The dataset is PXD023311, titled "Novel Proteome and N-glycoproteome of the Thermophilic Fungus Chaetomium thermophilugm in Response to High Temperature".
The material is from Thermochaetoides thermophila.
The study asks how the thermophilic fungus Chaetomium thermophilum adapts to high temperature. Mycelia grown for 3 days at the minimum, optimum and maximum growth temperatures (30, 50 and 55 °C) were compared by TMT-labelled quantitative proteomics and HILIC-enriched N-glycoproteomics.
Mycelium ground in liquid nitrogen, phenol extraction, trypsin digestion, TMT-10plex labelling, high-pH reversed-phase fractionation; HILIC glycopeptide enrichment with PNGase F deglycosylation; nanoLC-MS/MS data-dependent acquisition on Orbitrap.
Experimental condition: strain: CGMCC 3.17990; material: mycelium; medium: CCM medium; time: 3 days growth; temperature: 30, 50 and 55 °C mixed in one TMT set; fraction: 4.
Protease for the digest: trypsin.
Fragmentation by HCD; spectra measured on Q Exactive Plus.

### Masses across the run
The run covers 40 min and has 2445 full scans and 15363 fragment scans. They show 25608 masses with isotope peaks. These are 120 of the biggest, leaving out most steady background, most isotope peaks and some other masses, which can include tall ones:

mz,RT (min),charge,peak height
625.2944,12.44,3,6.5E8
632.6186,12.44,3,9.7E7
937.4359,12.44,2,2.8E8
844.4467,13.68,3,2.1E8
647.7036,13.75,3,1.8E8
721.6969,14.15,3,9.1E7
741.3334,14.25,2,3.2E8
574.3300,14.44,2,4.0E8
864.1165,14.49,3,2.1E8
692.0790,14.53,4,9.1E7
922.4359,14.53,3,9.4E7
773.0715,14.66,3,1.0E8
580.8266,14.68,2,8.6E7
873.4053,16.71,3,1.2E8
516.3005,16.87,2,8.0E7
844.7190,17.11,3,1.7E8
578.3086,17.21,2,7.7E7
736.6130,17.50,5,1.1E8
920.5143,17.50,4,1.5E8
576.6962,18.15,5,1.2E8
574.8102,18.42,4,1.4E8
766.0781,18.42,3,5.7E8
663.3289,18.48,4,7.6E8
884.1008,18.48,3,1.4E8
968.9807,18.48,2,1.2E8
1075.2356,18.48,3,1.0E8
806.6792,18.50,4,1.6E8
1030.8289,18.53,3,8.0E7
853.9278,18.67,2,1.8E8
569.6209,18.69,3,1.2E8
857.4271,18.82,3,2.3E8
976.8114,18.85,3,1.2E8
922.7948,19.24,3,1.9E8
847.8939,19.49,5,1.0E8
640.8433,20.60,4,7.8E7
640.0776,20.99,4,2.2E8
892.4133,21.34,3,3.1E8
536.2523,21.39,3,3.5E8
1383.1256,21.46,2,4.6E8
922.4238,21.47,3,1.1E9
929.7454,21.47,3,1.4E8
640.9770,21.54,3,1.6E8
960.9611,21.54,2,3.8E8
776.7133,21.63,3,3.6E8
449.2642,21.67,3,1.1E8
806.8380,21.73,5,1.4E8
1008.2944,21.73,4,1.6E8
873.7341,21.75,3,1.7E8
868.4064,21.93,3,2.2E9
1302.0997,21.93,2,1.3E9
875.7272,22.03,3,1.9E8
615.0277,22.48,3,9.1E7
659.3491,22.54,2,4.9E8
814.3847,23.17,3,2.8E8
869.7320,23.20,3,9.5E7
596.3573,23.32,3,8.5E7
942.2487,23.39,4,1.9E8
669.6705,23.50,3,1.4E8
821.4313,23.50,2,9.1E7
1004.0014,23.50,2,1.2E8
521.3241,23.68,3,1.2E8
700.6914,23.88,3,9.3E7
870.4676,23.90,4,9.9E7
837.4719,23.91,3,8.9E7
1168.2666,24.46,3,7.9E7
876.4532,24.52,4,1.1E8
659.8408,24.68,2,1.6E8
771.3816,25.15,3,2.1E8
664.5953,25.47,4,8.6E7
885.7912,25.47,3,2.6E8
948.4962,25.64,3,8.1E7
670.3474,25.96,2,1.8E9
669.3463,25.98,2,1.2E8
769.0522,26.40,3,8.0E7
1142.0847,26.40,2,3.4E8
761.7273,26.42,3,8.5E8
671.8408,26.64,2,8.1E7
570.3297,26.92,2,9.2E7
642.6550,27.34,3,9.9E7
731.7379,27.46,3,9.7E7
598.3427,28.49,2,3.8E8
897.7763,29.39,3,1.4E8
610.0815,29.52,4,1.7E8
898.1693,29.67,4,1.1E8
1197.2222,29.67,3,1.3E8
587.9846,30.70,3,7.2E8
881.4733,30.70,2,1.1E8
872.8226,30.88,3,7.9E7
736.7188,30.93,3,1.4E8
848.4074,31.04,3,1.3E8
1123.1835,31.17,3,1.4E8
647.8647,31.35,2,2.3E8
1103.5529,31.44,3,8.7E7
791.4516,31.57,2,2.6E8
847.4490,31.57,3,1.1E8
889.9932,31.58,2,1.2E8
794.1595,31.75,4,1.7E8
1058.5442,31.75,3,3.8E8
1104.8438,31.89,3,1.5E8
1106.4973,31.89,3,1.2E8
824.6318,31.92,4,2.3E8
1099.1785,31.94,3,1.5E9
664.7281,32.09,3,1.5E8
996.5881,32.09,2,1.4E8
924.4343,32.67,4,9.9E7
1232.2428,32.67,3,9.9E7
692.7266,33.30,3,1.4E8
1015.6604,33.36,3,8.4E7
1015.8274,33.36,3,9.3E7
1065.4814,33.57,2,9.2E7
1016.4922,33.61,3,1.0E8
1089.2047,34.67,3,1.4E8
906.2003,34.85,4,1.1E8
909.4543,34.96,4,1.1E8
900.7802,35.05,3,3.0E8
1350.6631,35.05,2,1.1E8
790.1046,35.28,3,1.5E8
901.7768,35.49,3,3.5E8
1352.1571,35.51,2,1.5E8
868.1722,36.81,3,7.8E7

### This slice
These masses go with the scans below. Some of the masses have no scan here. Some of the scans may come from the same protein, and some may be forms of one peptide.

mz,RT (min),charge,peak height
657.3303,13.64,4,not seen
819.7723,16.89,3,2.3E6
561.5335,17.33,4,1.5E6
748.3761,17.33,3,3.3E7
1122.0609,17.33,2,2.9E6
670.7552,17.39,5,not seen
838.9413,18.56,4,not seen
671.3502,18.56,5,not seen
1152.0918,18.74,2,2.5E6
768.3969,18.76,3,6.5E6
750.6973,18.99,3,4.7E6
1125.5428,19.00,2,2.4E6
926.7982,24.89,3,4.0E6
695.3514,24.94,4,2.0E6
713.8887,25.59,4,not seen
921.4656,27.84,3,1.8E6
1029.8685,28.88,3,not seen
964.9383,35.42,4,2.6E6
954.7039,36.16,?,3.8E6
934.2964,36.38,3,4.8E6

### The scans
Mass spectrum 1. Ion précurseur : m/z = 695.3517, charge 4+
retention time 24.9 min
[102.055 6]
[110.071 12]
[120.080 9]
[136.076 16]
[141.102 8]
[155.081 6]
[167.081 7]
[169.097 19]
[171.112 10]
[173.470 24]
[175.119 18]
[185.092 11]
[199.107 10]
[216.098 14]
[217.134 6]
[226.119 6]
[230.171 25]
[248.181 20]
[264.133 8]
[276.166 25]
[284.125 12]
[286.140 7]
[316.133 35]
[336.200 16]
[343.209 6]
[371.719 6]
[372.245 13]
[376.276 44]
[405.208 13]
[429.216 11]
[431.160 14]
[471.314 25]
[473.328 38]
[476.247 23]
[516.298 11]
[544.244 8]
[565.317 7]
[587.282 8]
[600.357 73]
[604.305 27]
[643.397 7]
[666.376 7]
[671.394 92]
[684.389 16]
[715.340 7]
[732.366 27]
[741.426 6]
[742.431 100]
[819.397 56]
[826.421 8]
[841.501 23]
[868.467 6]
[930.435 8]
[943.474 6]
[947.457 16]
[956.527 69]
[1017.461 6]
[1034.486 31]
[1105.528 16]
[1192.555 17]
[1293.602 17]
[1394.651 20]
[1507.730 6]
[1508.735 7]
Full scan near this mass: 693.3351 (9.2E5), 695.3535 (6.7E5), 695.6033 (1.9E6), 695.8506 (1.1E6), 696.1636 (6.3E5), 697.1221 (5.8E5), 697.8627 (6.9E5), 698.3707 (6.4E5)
Top candidate: (+229.16)-AAVEAAVDPAM(+15.99)ITTSASQSQQAETR
Confidence in the match: almost certain, 99%
Runners-up: nothing close
Source protein: Large ribosomal subunit protein uL29m (CTHT_0029680, G0S8F3, Chaetomium thermophilum)
Explained peaks: 175.119 [y1], 276.166 [y2], 405.208 [y3], 476.247 [y4], 604.305 [y5], 732.366 [y6], 819.397 [y7], 947.457 [y8], 1034.486 [y9], 1105.528 [y10], 1192.555 [y11], 1293.602 [y12], 1394.651 [y13], 1507.730 [y14], 372.245 [b2], 471.314 [b3], 600.357 [b4], 671.394 [b5], 742.431 [b6], 841.501 [b7], 956.527 [b8], 587.282 [y5-17], 715.340 [y6-17], 930.435 [y8-17], 1017.461 [y9-17], 643.397 [a5], 141.102 [PA-28 internal], 169.097 [PA internal], 171.112 [AV internal], 216.098 [SQ internal], 284.125 [DPA internal], 286.140 [AVD internal], 316.133 [PAM(+15.99) internal], 429.216 [PAM(+15.99)I internal], 431.160 [DPAM(+15.99) internal], 102.055 [immonium E], 230.171 [whole tag], 1508.735 [y14 13C]

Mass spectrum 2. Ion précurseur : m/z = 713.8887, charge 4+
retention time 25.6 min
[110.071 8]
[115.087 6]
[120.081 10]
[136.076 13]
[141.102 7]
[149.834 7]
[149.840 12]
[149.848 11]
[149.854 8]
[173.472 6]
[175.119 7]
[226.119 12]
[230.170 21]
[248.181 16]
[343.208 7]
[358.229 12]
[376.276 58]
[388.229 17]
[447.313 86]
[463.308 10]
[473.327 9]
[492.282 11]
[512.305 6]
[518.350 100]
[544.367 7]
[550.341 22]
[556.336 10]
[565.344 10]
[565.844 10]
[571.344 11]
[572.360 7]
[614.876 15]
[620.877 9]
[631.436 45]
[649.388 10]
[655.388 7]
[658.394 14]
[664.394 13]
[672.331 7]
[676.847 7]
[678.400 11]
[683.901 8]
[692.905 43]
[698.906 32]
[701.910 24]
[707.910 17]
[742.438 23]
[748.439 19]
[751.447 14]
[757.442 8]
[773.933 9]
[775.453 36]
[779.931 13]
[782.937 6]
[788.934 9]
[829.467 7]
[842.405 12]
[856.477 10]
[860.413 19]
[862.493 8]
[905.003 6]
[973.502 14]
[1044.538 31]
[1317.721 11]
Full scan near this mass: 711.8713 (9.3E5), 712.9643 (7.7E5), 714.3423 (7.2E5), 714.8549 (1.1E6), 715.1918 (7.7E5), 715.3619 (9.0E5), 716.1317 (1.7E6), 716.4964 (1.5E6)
Top candidate: (+229.16)-QPGC(+57.02)STLAPPPTVPSASLSPQSSK(+229.16)
Confidence in the match: almost certain, 99%
Runners-up: nothing close
Source protein: Putative heme-binding protein (CTHT_0047870, G0SAV0, Chaetomium thermophilum)
Explained peaks: 376.276 [y1], 463.308 [y2], 550.341 [y3], 678.400 [y4], 775.453 [y5], 388.229 [y5^2], 862.493 [y6], 1317.721 [y11], 856.477 [y15^2], 905.003 [y16^2], 358.229 [b1], 512.305 [b3], 672.331 [b4], 860.413 [b6], 973.502 [b7], 1044.538 [b8], 757.442 [y5-18], 842.405 [b6-18], 492.282 [PPPTV internal], 230.170 [whole tag]

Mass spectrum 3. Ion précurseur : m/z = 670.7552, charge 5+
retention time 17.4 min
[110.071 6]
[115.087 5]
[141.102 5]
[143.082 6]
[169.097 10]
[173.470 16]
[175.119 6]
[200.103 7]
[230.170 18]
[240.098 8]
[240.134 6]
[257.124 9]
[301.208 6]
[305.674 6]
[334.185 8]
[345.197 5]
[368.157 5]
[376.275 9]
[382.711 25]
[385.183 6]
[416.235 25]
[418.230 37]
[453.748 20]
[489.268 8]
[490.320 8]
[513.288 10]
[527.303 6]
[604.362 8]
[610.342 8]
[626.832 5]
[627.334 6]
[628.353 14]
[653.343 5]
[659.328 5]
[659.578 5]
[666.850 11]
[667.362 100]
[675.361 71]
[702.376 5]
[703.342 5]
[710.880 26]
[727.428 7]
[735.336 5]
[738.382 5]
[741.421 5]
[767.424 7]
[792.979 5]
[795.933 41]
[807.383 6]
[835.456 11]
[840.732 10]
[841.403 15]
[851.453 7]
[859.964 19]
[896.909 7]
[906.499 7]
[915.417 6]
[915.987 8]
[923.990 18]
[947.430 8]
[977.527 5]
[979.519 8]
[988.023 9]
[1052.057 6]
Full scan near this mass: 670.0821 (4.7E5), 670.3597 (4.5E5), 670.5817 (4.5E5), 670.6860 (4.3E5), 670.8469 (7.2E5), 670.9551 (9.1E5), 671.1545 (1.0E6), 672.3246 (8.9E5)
Top candidate: (+229.16)-DAPPGPAAAAAQQQQQGLAPPREEHNGGK(+229.16)
Confidence in the match: almost certain, 99%
Runners-up: nothing close
Source protein: Calcium/calmodulin dependent protein kinase-like protein (CTHT_0016150, G0S266, Chaetomium thermophilum)
Explained peaks: 376.275 [y1], 490.320 [y3], 604.362 [y4], 741.421 [y5], 626.832 [y9^2], 418.230 [y9^3], 675.361 [y10^2], 710.880 [y11^2], 767.424 [y12^2], 795.933 [y13^2], 859.964 [y14^2], 923.990 [y15^2], 988.023 [y16^2], 1052.057 [y17^2], 345.197 [b1], 416.235 [b2], 513.288 [b3], 610.342 [b4], 667.362 [b5], 835.456 [b7], 906.499 [b8], 977.527 [b9], 666.850 [y10-17^2], 851.453 [y14-17^2], 115.087 [AA-28 internal], 141.102 [AP-28 internal], 143.082 [AA internal], 169.097 [AP internal], 200.103 [AQ internal], 240.134 [PAA internal], 257.124 [QQ internal], 385.183 [QQQ internal], 110.071 [immonium H], 230.170 [whole tag], 627.334 [y9^2 13C]

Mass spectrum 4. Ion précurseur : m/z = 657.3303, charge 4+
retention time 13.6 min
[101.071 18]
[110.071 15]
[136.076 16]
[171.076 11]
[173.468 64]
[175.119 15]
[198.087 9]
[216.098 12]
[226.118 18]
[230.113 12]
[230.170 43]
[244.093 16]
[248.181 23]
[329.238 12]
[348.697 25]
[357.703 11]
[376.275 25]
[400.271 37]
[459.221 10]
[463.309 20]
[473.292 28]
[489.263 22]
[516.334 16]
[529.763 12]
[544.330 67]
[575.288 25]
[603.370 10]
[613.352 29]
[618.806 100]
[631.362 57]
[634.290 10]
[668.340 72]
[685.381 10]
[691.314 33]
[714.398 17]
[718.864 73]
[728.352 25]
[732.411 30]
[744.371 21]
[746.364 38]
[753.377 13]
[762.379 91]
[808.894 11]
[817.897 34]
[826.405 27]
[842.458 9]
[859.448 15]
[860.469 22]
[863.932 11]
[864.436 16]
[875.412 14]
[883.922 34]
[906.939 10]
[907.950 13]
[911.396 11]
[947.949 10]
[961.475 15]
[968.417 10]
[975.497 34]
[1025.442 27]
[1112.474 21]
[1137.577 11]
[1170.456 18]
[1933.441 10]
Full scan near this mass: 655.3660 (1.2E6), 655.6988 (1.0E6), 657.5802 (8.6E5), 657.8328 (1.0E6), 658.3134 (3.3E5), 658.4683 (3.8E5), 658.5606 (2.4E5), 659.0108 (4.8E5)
Top candidate: (+229.16)-VSGASTQDQSTVSGDRDNESK(+229.16)
Confidence in the match: almost certain, 99%
Runners-up: nothing close
Source protein: FCP1 homology domain-containing protein (CTHT_0056880, G0SCE0, Chaetomium thermophilum)
Explained peaks: 376.275 [y1], 463.309 [y2], 489.263 [y6^2], 575.288 [y8^2], 618.806 [y9^2], 668.340 [y10^2], 718.864 [y11^2], 762.379 [y12^2], 826.405 [y13^2], 883.922 [y14^2], 947.949 [y15^2], 329.238 [b1], 473.292 [b3], 544.330 [b4], 631.362 [b5], 732.411 [b6], 860.469 [b7], 975.497 [b8], 753.377 [y12-18^2], 817.897 [y13-17^2], 875.412 [y14-17^2], 613.352 [b5-18], 714.398 [b6-18], 842.458 [b7-18], 516.334 [a4], 603.370 [a5], 198.087 [QS-18 internal], 216.098 [QS internal], 230.113 [TQ internal], 244.093 [QD internal], 101.071 [immonium Q], 230.170 [whole tag]

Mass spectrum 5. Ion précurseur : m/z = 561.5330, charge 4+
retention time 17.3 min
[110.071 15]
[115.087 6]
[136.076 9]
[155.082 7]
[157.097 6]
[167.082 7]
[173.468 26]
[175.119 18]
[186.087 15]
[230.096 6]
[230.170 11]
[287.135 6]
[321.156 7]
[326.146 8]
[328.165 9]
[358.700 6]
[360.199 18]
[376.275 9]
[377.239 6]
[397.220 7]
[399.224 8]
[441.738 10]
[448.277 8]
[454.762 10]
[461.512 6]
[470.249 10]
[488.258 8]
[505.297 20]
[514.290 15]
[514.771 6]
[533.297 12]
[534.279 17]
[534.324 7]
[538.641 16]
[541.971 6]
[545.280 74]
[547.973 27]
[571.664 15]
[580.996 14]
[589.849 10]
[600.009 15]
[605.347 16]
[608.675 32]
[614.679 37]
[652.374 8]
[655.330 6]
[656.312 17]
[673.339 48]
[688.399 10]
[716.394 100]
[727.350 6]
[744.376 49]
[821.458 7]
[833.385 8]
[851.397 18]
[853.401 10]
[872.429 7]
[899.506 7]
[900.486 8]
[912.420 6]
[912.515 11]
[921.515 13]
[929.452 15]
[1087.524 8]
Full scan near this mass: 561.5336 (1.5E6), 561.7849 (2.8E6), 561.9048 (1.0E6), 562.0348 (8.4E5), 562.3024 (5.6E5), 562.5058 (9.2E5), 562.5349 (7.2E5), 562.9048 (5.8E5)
Top candidate: (+229.16)-FAGGPGPSGAGAGTGQAQGQGQR
Confidence in the match: almost certain, 99%
Runners-up: nothing close
Source protein: BRO1 domain-containing protein (CTHT_0020270, G0S3A2, Chaetomium thermophilum)
Explained peaks: 175.119 [y1], 360.199 [y3], 488.258 [y4], 545.280 [y5], 673.339 [y6], 744.376 [y7], 872.429 [y8], 929.452 [y9], 1087.524 [y11], 377.239 [b1], 448.277 [b2], 505.297 [b3], 716.394 [b6], 900.486 [b8], 470.249 [y4-18], 656.312 [y6-17], 727.350 [y7-17], 688.399 [a6], 155.082 [GP internal], 186.087 [GQ internal], 287.135 [TGQ internal], 230.170 [whole tag]

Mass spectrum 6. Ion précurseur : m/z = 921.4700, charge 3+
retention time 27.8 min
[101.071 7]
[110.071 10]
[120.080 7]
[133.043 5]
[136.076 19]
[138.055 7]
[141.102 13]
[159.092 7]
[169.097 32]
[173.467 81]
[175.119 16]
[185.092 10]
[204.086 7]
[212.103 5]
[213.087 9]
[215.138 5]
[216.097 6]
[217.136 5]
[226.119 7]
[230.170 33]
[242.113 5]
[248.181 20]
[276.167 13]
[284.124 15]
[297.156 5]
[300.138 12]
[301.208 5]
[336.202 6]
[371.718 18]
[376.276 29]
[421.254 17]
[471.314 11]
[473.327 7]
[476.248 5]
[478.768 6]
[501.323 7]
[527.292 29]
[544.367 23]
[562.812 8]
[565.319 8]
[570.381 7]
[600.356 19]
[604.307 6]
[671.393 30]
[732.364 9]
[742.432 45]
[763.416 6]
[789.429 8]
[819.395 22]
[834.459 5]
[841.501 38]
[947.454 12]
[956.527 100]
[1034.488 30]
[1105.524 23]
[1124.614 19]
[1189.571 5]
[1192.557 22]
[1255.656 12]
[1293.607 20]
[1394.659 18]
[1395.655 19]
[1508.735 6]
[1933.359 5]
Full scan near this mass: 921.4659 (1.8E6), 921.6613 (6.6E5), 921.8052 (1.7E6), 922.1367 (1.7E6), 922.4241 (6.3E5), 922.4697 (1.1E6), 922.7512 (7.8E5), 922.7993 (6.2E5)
Relative to scan 1, the neutral mass is about 15.99 Da lighter. Shared peaks include scan 1's y6, y7, y8, y9, y10, y11, y12 and y13.
Top candidate: (+229.16)-AAVEAAVDPAMITTSASQSQQAETR
Confidence in the match: almost certain, 99%
Runners-up: nothing close
Source protein: Large ribosomal subunit protein uL29m (CTHT_0029680, G0S8F3, Chaetomium thermophilum)
Explained peaks: 175.119 [y1], 276.167 [y2], 476.248 [y4], 604.307 [y5], 732.364 [y6], 819.395 [y7], 947.454 [y8], 1034.488 [y9], 1105.524 [y10], 1192.557 [y11], 1293.607 [y12], 1394.659 [y13], 301.208 [b1], 471.314 [b3], 600.356 [b4], 671.393 [b5], 742.432 [b6], 841.501 [b7], 956.527 [b8], 1124.614 [b10], 1255.656 [b11], 141.102 [PA-28 internal], 169.097 [PA internal], 185.092 [DP-28 internal], 213.087 [DP internal], 215.138 [IT internal], 216.097 [SQ internal], 284.124 [DPA internal], 300.138 [PAM internal], 101.071 [immonium Q], 230.170 [whole tag], 1395.655 [y13 13C]

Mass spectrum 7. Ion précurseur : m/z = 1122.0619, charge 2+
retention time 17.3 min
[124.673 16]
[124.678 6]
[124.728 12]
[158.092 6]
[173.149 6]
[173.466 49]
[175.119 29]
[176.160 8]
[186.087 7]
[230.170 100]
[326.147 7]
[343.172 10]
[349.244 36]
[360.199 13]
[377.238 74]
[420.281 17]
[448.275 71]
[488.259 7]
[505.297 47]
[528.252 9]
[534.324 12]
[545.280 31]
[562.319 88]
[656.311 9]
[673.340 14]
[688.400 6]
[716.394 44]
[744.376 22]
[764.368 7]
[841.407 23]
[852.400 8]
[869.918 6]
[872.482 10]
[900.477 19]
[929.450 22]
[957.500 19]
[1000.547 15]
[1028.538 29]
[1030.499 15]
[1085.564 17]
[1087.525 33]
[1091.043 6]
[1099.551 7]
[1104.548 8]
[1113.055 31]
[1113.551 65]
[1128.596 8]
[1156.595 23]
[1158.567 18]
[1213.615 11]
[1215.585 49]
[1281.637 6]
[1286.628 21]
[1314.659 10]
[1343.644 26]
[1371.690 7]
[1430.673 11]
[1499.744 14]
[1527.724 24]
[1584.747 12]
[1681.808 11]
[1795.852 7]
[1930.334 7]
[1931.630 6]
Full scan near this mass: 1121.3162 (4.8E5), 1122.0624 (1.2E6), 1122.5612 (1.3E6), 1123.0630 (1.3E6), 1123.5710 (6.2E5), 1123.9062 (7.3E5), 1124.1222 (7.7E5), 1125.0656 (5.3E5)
Same neutral mass as scan 5, in a different charge state and at about the same time. The peaks in common include that scan's y1, y3, y4, y5, y6, y7, y9 and y11.
Top candidate: (+229.16)-FAGGPGPSGAGAGTGQAQGQGQR
Confidence in the match: almost certain, 99%
Runners-up: nothing close
Source protein: BRO1 domain-containing protein (CTHT_0020270, G0S3A2, Chaetomium thermophilum)
Explained peaks: 175.119 [y1], 360.199 [y3], 488.259 [y4], 545.280 [y5], 673.340 [y6], 744.376 [y7], 929.450 [y9], 1030.499 [y10], 1087.525 [y11], 1158.567 [y12], 1215.585 [y13], 1286.628 [y14], 1343.644 [y15], 1430.673 [y16], 1527.724 [y17], 764.368 [y17^2], 1584.747 [y18], 1681.808 [y19], 841.407 [y19^2], 869.918 [y20^2], 1795.852 [y21], 377.238 [b1], 448.275 [b2], 505.297 [b3], 562.319 [b4], 716.394 [b6], 900.477 [b8], 957.500 [b9], 1028.538 [b10], 1085.564 [b11], 1156.595 [b12], 1213.615 [b13], 1314.659 [b14], 1371.690 [b15], 1499.744 [b16], 158.092 [y1-17], 343.172 [y3-17], 528.252 [y5-17], 656.311 [y6-17], 349.244 [a1], 420.281 [a2], 534.324 [a4], 688.400 [a6], 872.482 [a8], 1000.547 [a10], 1128.596 [a12], 1113.055 [prec-18^2], 1113.551 [prec-17^2], 186.087 [GQ internal], 230.170 [whole tag]

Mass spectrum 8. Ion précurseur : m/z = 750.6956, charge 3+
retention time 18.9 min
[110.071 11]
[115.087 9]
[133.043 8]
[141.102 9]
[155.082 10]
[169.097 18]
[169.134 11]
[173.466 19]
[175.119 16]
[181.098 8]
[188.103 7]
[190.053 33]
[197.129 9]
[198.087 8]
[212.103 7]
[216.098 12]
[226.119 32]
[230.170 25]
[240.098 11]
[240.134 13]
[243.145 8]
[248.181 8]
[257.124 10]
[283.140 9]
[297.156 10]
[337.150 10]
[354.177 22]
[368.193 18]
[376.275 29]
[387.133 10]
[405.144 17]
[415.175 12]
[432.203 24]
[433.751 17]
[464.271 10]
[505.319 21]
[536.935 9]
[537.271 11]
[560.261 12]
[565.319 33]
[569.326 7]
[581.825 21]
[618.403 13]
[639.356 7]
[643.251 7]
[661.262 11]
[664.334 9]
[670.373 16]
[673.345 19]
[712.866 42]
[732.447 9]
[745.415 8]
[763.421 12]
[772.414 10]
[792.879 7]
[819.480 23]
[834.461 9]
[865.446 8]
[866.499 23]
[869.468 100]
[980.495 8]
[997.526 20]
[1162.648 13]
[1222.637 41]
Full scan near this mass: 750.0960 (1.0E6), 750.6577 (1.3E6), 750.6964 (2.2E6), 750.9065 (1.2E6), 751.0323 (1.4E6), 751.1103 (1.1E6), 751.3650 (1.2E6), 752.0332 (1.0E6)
Top candidate: (+42.01)-M(+15.99)NTQQPAAQPQQPVIQPC(+57.02)R
Confidence in the match: almost certain, 99%
Runners-up: nothing close
Source protein: Calcium/calmodulin dependent protein kinase-like protein (CTHT_0016150, G0S266, Chaetomium thermophilum)
Explained peaks: 175.119 [y1], 432.203 [y3], 560.261 [y4], 673.345 [y5], 772.414 [y6], 869.468 [y7], 997.526 [y8], 1222.637 [y10], 190.053 [b1], 405.144 [b3], 661.262 [b5], 415.175 [y3-17], 980.495 [y8-17], 240.098 [b2-64], 387.133 [b3-18], 643.251 [b5-18], 240.134 [PAA internal], 297.156 [QPA internal], 354.177 [QQP internal], 368.193 [QPAA internal], 133.043 [immonium C(cam)]

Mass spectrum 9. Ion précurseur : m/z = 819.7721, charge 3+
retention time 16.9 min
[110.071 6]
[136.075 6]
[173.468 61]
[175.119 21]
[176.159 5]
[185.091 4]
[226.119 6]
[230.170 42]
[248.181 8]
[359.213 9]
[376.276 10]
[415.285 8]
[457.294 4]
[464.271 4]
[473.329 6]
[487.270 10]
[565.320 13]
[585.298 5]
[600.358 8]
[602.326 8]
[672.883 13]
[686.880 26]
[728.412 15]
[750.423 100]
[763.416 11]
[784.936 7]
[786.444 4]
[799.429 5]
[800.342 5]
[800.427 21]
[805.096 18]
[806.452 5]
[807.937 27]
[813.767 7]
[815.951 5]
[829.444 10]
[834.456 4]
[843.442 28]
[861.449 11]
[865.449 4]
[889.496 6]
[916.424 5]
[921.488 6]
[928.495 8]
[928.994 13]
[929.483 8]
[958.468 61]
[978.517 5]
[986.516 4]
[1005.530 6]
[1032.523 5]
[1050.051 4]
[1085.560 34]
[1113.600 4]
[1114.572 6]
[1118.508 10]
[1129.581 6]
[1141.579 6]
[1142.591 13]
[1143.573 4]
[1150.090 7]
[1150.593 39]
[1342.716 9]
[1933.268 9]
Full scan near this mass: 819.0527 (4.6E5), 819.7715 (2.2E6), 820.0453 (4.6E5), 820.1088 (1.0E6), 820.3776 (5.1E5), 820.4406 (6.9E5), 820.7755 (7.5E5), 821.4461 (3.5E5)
Top candidate: (+229.16)-EQLQDN(+0.98)GK(+229.16)PSTPTPGTTAR
Confidence in the match: almost certain, 99%
Runners-up: nothing close
Source protein: Carboxylesterase family protein (CTHT_0002340, G0RZB2, Chaetomium thermophilum)
Explained peaks: 175.119 [y1], 602.326 [y6], 800.427 [y8], 1085.560 [y11], 750.423 [y13^2], 807.937 [y14^2], 865.449 [y15^2], 929.483 [y16^2], 1050.051 [y18^2], 359.213 [b1], 487.270 [b2], 600.358 [b3], 728.412 [b4], 843.442 [b5], 958.468 [b6], 686.880 [b8^2], 829.444 [b11^2], 928.495 [b13^2], 1005.530 [b15^2], 585.298 [y6-17], 799.429 [y14-17^2], 813.767 [prec-18^3], 185.091 [PS internal], 415.285 [GK(+229.16) internal], 230.170 [whole tag], 928.994 [b13^2 13C]

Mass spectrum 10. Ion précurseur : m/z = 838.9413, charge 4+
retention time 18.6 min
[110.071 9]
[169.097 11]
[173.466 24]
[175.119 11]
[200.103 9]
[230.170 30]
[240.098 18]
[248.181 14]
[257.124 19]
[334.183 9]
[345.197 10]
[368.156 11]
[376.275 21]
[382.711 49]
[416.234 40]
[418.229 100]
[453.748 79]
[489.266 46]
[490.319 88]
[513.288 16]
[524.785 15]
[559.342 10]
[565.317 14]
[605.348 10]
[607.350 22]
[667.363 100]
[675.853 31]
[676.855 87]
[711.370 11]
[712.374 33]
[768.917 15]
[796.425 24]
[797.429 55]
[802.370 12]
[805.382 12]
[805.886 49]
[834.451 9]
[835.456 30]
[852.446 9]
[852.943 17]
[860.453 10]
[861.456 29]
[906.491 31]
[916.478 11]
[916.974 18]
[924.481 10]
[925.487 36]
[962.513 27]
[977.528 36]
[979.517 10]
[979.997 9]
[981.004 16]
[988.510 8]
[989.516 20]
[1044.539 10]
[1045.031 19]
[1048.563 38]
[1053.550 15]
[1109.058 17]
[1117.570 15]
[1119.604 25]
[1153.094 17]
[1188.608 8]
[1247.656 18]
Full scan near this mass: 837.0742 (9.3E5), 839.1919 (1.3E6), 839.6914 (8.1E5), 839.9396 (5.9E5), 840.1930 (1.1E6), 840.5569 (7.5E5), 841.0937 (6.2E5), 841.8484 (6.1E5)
Top candidate: (+229.16)-DAPPGPAAAAAQQQQQGLAPPREEHN(+0.98)GGK(+229.16) with an M+2 precursor
Confidence in the match: highly likely, 90%
Runners-up: nothing close
Source protein: Calcium/calmodulin dependent protein kinase-like protein (CTHT_0016150, G0S266, Chaetomium thermophilum)
Explained peaks: 376.275 [y1], 490.319 [y3], 605.348 [y4], 675.853 [y10^2], 711.370 [y11^2], 796.425 [y13^2], 860.453 [y14^2], 924.481 [y15^2], 988.510 [y16^2], 345.197 [b1], 416.234 [b2], 513.288 [b3], 667.363 [b5], 835.456 [b7], 906.491 [b8], 977.528 [b9], 1048.563 [b10], 1119.604 [b11], 1247.656 [b12], 979.997 [y16-17^2], 110.071 [immonium H], 230.170 [whole tag]

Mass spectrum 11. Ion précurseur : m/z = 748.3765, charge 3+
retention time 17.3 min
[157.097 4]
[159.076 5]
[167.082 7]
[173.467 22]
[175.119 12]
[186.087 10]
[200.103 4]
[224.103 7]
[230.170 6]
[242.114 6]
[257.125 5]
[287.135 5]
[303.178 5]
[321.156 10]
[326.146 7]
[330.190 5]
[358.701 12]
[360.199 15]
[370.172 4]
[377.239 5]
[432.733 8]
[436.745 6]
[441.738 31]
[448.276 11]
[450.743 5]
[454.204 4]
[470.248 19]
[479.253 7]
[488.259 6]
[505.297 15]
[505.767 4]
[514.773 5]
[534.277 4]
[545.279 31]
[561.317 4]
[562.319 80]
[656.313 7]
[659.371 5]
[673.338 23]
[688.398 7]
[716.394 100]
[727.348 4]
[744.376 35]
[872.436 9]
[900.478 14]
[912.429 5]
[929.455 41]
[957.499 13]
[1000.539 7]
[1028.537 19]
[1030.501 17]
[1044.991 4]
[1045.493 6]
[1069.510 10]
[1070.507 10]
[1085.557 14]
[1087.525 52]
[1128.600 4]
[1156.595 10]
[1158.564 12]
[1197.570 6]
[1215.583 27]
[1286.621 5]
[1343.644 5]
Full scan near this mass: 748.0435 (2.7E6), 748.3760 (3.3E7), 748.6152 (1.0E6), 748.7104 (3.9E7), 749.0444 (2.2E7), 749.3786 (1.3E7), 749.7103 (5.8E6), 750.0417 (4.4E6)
The same neutral mass as scan 7, at another charge and at about the same time. The peaks in common include that scan's y7, y9, y10, y11, y12, y13, y14 and y15.
Top candidate: (+229.16)-FAGGPGPSGAGAGTGQAQGQGQR
Confidence in the match: almost certain, 99%
Runners-up: nothing close
Source protein: BRO1 domain-containing protein (CTHT_0020270, G0S3A2, Chaetomium thermophilum)
Explained peaks: 175.119 [y1], 303.178 [y2], 360.199 [y3], 488.259 [y4], 545.279 [y5], 673.338 [y6], 744.376 [y7], 872.436 [y8], 929.455 [y9], 1030.501 [y10], 1087.525 [y11], 1158.564 [y12], 1215.583 [y13], 1286.621 [y14], 1343.644 [y15], 377.239 [b1], 448.276 [b2], 505.297 [b3], 562.319 [b4], 659.371 [b5], 716.394 [b6], 900.478 [b8], 957.499 [b9], 1028.537 [b10], 1085.557 [b11], 1156.595 [b12], 470.248 [y4-18], 656.313 [y6-17], 727.348 [y7-17], 912.429 [y9-17], 1069.510 [y11-18], 1070.507 [y11-17], 1197.570 [y13-18], 688.398 [a6], 1000.539 [a10], 1128.600 [a12], 159.076 [GT internal], 186.087 [GQ internal], 200.103 [QA internal], 224.103 [GPS-18 internal], 242.114 [GPS internal], 257.125 [GQA internal], 287.135 [TGQ internal], 370.172 [PSGAG internal], 230.170 [whole tag]

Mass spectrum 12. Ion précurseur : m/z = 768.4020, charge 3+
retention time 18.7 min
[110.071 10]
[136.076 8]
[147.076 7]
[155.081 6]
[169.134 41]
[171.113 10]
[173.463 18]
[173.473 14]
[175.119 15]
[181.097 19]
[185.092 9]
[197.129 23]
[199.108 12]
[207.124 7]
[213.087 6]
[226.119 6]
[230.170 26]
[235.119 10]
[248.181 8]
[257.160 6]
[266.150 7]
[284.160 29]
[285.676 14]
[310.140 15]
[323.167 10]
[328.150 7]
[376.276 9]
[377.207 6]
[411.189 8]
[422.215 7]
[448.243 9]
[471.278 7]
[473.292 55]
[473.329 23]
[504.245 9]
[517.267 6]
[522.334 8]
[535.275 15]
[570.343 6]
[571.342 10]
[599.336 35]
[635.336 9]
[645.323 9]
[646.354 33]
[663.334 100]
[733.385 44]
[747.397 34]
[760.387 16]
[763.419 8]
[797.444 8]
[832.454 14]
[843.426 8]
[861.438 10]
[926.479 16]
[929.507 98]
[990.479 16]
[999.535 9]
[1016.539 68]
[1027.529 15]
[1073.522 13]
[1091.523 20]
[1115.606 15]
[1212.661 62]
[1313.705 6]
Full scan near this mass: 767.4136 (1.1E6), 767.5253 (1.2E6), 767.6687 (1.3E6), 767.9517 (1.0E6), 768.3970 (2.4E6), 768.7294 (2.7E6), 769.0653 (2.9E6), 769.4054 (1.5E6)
Top candidate: (+229.16)-M(+15.99)ASQPTETPVSPVSPTATTR
Confidence in the match: highly likely, 90%
Runners-up: nothing close
Source protein: PH domain-containing protein (CTHT_0043960, G0S8Z2, Chaetomium thermophilum)
Explained peaks: 175.119 [y1], 646.354 [y6], 733.385 [y7], 832.454 [y8], 929.507 [y9], 1016.539 [y10], 1115.606 [y11], 1212.661 [y12], 1313.705 [y13], 377.207 [b1], 448.243 [b2], 535.275 [b3], 663.334 [b4], 760.387 [b5], 861.438 [b6], 990.479 [b7], 1091.523 [b8], 266.150 [y5-18^2], 471.278 [b3-64], 517.267 [b3-18], 599.336 [b4-64], 645.323 [b4-18], 843.426 [b6-18], 926.479 [b7-64], 1027.529 [b8-64], 1073.522 [b8-18], 635.336 [a4], 169.134 [PV-28 internal], 171.113 [PT-28 internal], 181.097 [PT-18 internal], 185.092 [SP internal], 197.129 [PV internal], 199.108 [PT internal], 226.119 [QP internal], 284.160 [PVS internal], 310.140 [PTE-18 internal], 328.150 [PTE internal], 230.170 [whole tag]

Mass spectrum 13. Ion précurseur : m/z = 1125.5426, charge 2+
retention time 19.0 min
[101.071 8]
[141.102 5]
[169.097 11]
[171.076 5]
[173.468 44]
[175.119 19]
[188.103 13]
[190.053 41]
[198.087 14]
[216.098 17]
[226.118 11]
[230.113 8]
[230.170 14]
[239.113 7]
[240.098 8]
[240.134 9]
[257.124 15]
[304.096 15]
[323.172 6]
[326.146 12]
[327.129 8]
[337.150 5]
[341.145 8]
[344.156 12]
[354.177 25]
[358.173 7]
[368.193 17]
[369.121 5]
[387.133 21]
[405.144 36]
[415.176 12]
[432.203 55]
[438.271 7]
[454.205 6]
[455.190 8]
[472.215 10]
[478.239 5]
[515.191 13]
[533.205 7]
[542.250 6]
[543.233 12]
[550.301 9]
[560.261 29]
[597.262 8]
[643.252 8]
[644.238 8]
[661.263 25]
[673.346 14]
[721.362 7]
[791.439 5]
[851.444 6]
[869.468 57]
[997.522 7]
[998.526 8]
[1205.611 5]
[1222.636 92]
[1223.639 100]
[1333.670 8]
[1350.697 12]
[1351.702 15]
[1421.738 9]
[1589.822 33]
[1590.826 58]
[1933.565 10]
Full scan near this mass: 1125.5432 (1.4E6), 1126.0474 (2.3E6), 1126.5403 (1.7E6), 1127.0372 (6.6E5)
The same neutral mass as scan 8, at another charge and at about the same time. Recurring here: that scan's b5, y1, y3, y4, y5, y7, y8 and y10.
Top candidate: (+42.01)-M(+15.99)NTQQPAAQPQQPVIQPC(+57.02)R
Confidence in the match: almost certain, 99%
Runners-up: nothing close
Source protein: Calcium/calmodulin dependent protein kinase-like protein (CTHT_0016150, G0S266, Chaetomium thermophilum)
Explained peaks: 175.119 [y1], 432.203 [y3], 560.261 [y4], 673.346 [y5], 869.468 [y7], 997.522 [y8], 1222.636 [y10], 1350.697 [y11], 1421.738 [y12], 1589.822 [y14], 190.053 [b1], 304.096 [b2], 405.144 [b3], 533.205 [b4], 661.263 [b5], 415.176 [y3-17], 542.250 [y4-18], 543.233 [y4-17], 1205.611 [y10-17], 1333.670 [y11-17], 240.098 [b2-64], 341.145 [b3-64], 387.133 [b3-18], 515.191 [b4-18], 597.262 [b5-64], 643.252 [b5-18], 644.238 [b5-17], 141.102 [PA-28 internal], 169.097 [PA internal], 188.103 [NT-28 internal], 198.087 [NT-18 internal], 216.098 [NT internal], 226.118 [QP internal], 230.113 [TQ internal], 240.134 [PAA internal], 257.124 [QQ internal], 326.146 [NTQ-18 internal], 344.156 [NTQ internal], 354.177 [QQP internal], 358.173 [TQQ internal], 368.193 [QPAA internal], 438.271 [QPVI internal], 472.215 [NTQQ internal], 550.301 [PQQPV internal], 101.071 [immonium Q], 998.526 [y8 13C], 1223.639 [y10 13C], 1351.702 [y11 13C], 1590.826 [y14 13C]

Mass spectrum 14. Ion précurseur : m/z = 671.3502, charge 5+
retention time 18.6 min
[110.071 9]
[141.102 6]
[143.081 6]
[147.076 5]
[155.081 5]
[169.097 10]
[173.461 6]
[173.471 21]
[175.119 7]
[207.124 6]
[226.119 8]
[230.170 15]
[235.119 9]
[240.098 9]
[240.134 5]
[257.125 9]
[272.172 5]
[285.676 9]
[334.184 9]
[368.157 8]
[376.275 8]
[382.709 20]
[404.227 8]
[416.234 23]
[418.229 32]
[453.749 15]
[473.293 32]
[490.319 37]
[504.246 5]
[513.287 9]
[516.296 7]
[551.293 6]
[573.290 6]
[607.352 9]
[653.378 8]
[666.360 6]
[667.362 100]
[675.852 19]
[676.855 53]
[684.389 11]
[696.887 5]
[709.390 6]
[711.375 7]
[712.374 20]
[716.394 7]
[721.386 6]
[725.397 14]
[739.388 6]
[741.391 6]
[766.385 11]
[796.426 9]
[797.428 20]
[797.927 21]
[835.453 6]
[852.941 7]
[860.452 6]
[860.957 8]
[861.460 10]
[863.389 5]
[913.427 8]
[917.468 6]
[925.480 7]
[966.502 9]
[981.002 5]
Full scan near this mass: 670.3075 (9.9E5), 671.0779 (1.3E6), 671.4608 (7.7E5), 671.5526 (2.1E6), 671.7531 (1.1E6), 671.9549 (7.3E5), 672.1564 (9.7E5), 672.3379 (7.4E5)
Top candidate: (+229.16)-DAPPGPAAAAAQQQQQGLAPPREEHN(+0.98)GGK(+229.16) with an M+2 precursor
Confidence in the match: highly likely, 90%
Runners-up: nothing close
Source protein: Calcium/calmodulin dependent protein kinase-like protein (CTHT_0016150, G0S266, Chaetomium thermophilum)
Explained peaks: 376.275 [y1], 490.319 [y3], 675.852 [y10^2], 711.375 [y11^2], 796.426 [y13^2], 860.452 [y14^2], 416.234 [b2], 513.287 [b3], 667.362 [b5], 835.453 [b7], 473.293 [y3-17], 226.119 [GPA internal], 240.134 [PAA internal], 110.071 [immonium H], 230.170 [whole tag], 860.957 [y14^2 13C], 861.460 [y14^2 13C2]

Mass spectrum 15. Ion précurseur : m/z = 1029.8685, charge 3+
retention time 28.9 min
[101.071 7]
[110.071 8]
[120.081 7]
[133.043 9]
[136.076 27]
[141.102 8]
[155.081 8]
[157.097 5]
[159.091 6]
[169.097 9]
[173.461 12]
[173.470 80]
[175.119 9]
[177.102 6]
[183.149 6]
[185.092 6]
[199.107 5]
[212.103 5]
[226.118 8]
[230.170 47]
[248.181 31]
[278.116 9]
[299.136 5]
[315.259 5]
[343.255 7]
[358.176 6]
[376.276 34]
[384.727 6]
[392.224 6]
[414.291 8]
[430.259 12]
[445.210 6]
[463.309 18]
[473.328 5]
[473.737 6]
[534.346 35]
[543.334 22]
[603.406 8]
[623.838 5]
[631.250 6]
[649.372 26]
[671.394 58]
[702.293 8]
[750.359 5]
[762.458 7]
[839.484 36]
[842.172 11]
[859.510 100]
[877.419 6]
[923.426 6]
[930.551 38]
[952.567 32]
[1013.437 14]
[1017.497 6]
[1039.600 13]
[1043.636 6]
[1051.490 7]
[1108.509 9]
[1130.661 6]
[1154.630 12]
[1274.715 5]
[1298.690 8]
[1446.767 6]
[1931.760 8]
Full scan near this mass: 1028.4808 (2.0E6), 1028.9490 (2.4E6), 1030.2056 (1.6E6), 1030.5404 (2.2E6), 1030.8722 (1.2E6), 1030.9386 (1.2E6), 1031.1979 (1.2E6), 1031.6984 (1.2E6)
Top candidate: (+229.16)-IAEQPALSN(+0.98)GSANGTGN(+0.98)GSSLAPLDASK(+229.16)
Confidence in the match: highly likely, 85%
Runners-up: (+229.16)-IAEQPALSN(+0.98)GSAN(+0.98)GTGNGSSLAPLDASK(+229.16) [less likely, 10%]
Positional isomers that this scan does not fully resolve.
Source protein: Branched-chain-amino-acid aminotransferase (CTHT_0062930, G0SE93, Chaetomium thermophilum)
Explained peaks, assuming the first: 376.276 [y1], 463.309 [y2], 534.346 [y3], 649.372 [y4], 762.458 [y5], 859.510 [y6], 430.259 [y6^2], 930.551 [y7], 1043.636 [y8], 1130.661 [y9], 1274.715 [y11], 1446.767 [y13], 343.255 [b1], 414.291 [b2], 543.334 [b3], 671.394 [b4], 839.484 [b6], 952.567 [b7], 1039.600 [b8], 1154.630 [b9], 1298.690 [b11], 315.259 [a1], 141.102 [PA-28 internal], 169.097 [PA internal], 226.118 [QP internal], 101.071 [immonium Q], 230.170 [whole tag]

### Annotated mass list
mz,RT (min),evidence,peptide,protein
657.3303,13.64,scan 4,(+229.16)-VSGASTQDQSTVSGDRDNESK(+229.16),FCP1 homology domain-containing protein (G0SCE0)
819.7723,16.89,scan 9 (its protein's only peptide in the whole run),(+229.16)-EQLQDN(+0.98)GK(+229.16)PSTPTPGTTAR,Carboxylesterase family protein (G0RZB2) (rests on one peptide)
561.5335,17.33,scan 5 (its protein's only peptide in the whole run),(+229.16)-FAGGPGPSGAGAGTGQAQGQGQR,BRO1 domain-containing protein (G0S3A2) (rests on one peptide)
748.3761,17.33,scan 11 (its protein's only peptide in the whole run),(+229.16)-FAGGPGPSGAGAGTGQAQGQGQR,BRO1 domain-containing protein (G0S3A2) (rests on one peptide)
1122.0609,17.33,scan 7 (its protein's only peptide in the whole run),(+229.16)-FAGGPGPSGAGAGTGQAQGQGQR,BRO1 domain-containing protein (G0S3A2) (rests on one peptide)
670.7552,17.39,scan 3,(+229.16)-DAPPGPAAAAAQQQQQGLAPPREEHNGGK(+229.16),Calcium/calmodulin dependent protein kinase-like protein (G0S266)
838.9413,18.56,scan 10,(+229.16)-DAPPGPAAAAAQQQQQGLAPPREEHN(+0.98)GGK(+229.16) with an M+2 precursor,Calcium/calmodulin dependent protein kinase-like protein (G0S266)
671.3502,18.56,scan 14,(+229.16)-DAPPGPAAAAAQQQQQGLAPPREEHN(+0.98)GGK(+229.16) with an M+2 precursor,Calcium/calmodulin dependent protein kinase-like protein (G0S266)
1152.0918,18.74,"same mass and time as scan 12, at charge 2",(+229.16)-M(+15.99)ASQPTETPVSPVSPTATTR,PH domain-containing protein (G0S8Z2)
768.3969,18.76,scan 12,(+229.16)-M(+15.99)ASQPTETPVSPVSPTATTR,PH domain-containing protein (G0S8Z2)
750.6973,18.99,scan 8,(+42.01)-M(+15.99)NTQQPAAQPQQPVIQPC(+57.02)R,Calcium/calmodulin dependent protein kinase-like protein (G0S266)
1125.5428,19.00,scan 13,(+42.01)-M(+15.99)NTQQPAAQPQQPVIQPC(+57.02)R,Calcium/calmodulin dependent protein kinase-like protein (G0S266)
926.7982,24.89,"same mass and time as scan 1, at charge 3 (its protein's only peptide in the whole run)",(+229.16)-AAVEAAVDPAM(+15.99)ITTSASQSQQAETR,Large ribosomal subunit protein uL29m (G0S8F3) (rests on one peptide)
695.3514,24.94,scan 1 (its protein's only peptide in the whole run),(+229.16)-AAVEAAVDPAM(+15.99)ITTSASQSQQAETR,Large ribosomal subunit protein uL29m (G0S8F3) (rests on one peptide)
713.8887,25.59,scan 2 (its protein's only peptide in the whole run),(+229.16)-QPGC(+57.02)STLAPPPTVPSASLSPQSSK(+229.16),Putative heme-binding protein (G0SAV0) (rests on one peptide)
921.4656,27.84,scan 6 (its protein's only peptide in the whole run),(+229.16)-AAVEAAVDPAMITTSASQSQQAETR,Large ribosomal subunit protein uL29m (G0S8F3) (rests on one peptide)
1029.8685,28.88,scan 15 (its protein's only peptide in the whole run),(+229.16)-IAEQPALSN(+0.98)GSANGTGN(+0.98)GSSLAPLDASK(+229.16) (site uncertain),Branched-chain-amino-acid aminotransferase (G0SE93) (rests on one peptide)
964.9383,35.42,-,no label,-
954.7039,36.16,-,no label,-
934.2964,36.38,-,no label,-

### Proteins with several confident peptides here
- Scans 3, 8, 10, 13 and 14: 2 peptides of Calcium/calmodulin dependent protein kinase-like protein (CTHT_0016150, G0S266, Chaetomium thermophilum). These scans cover residues 1-19 and 345-373 of its 475 residues.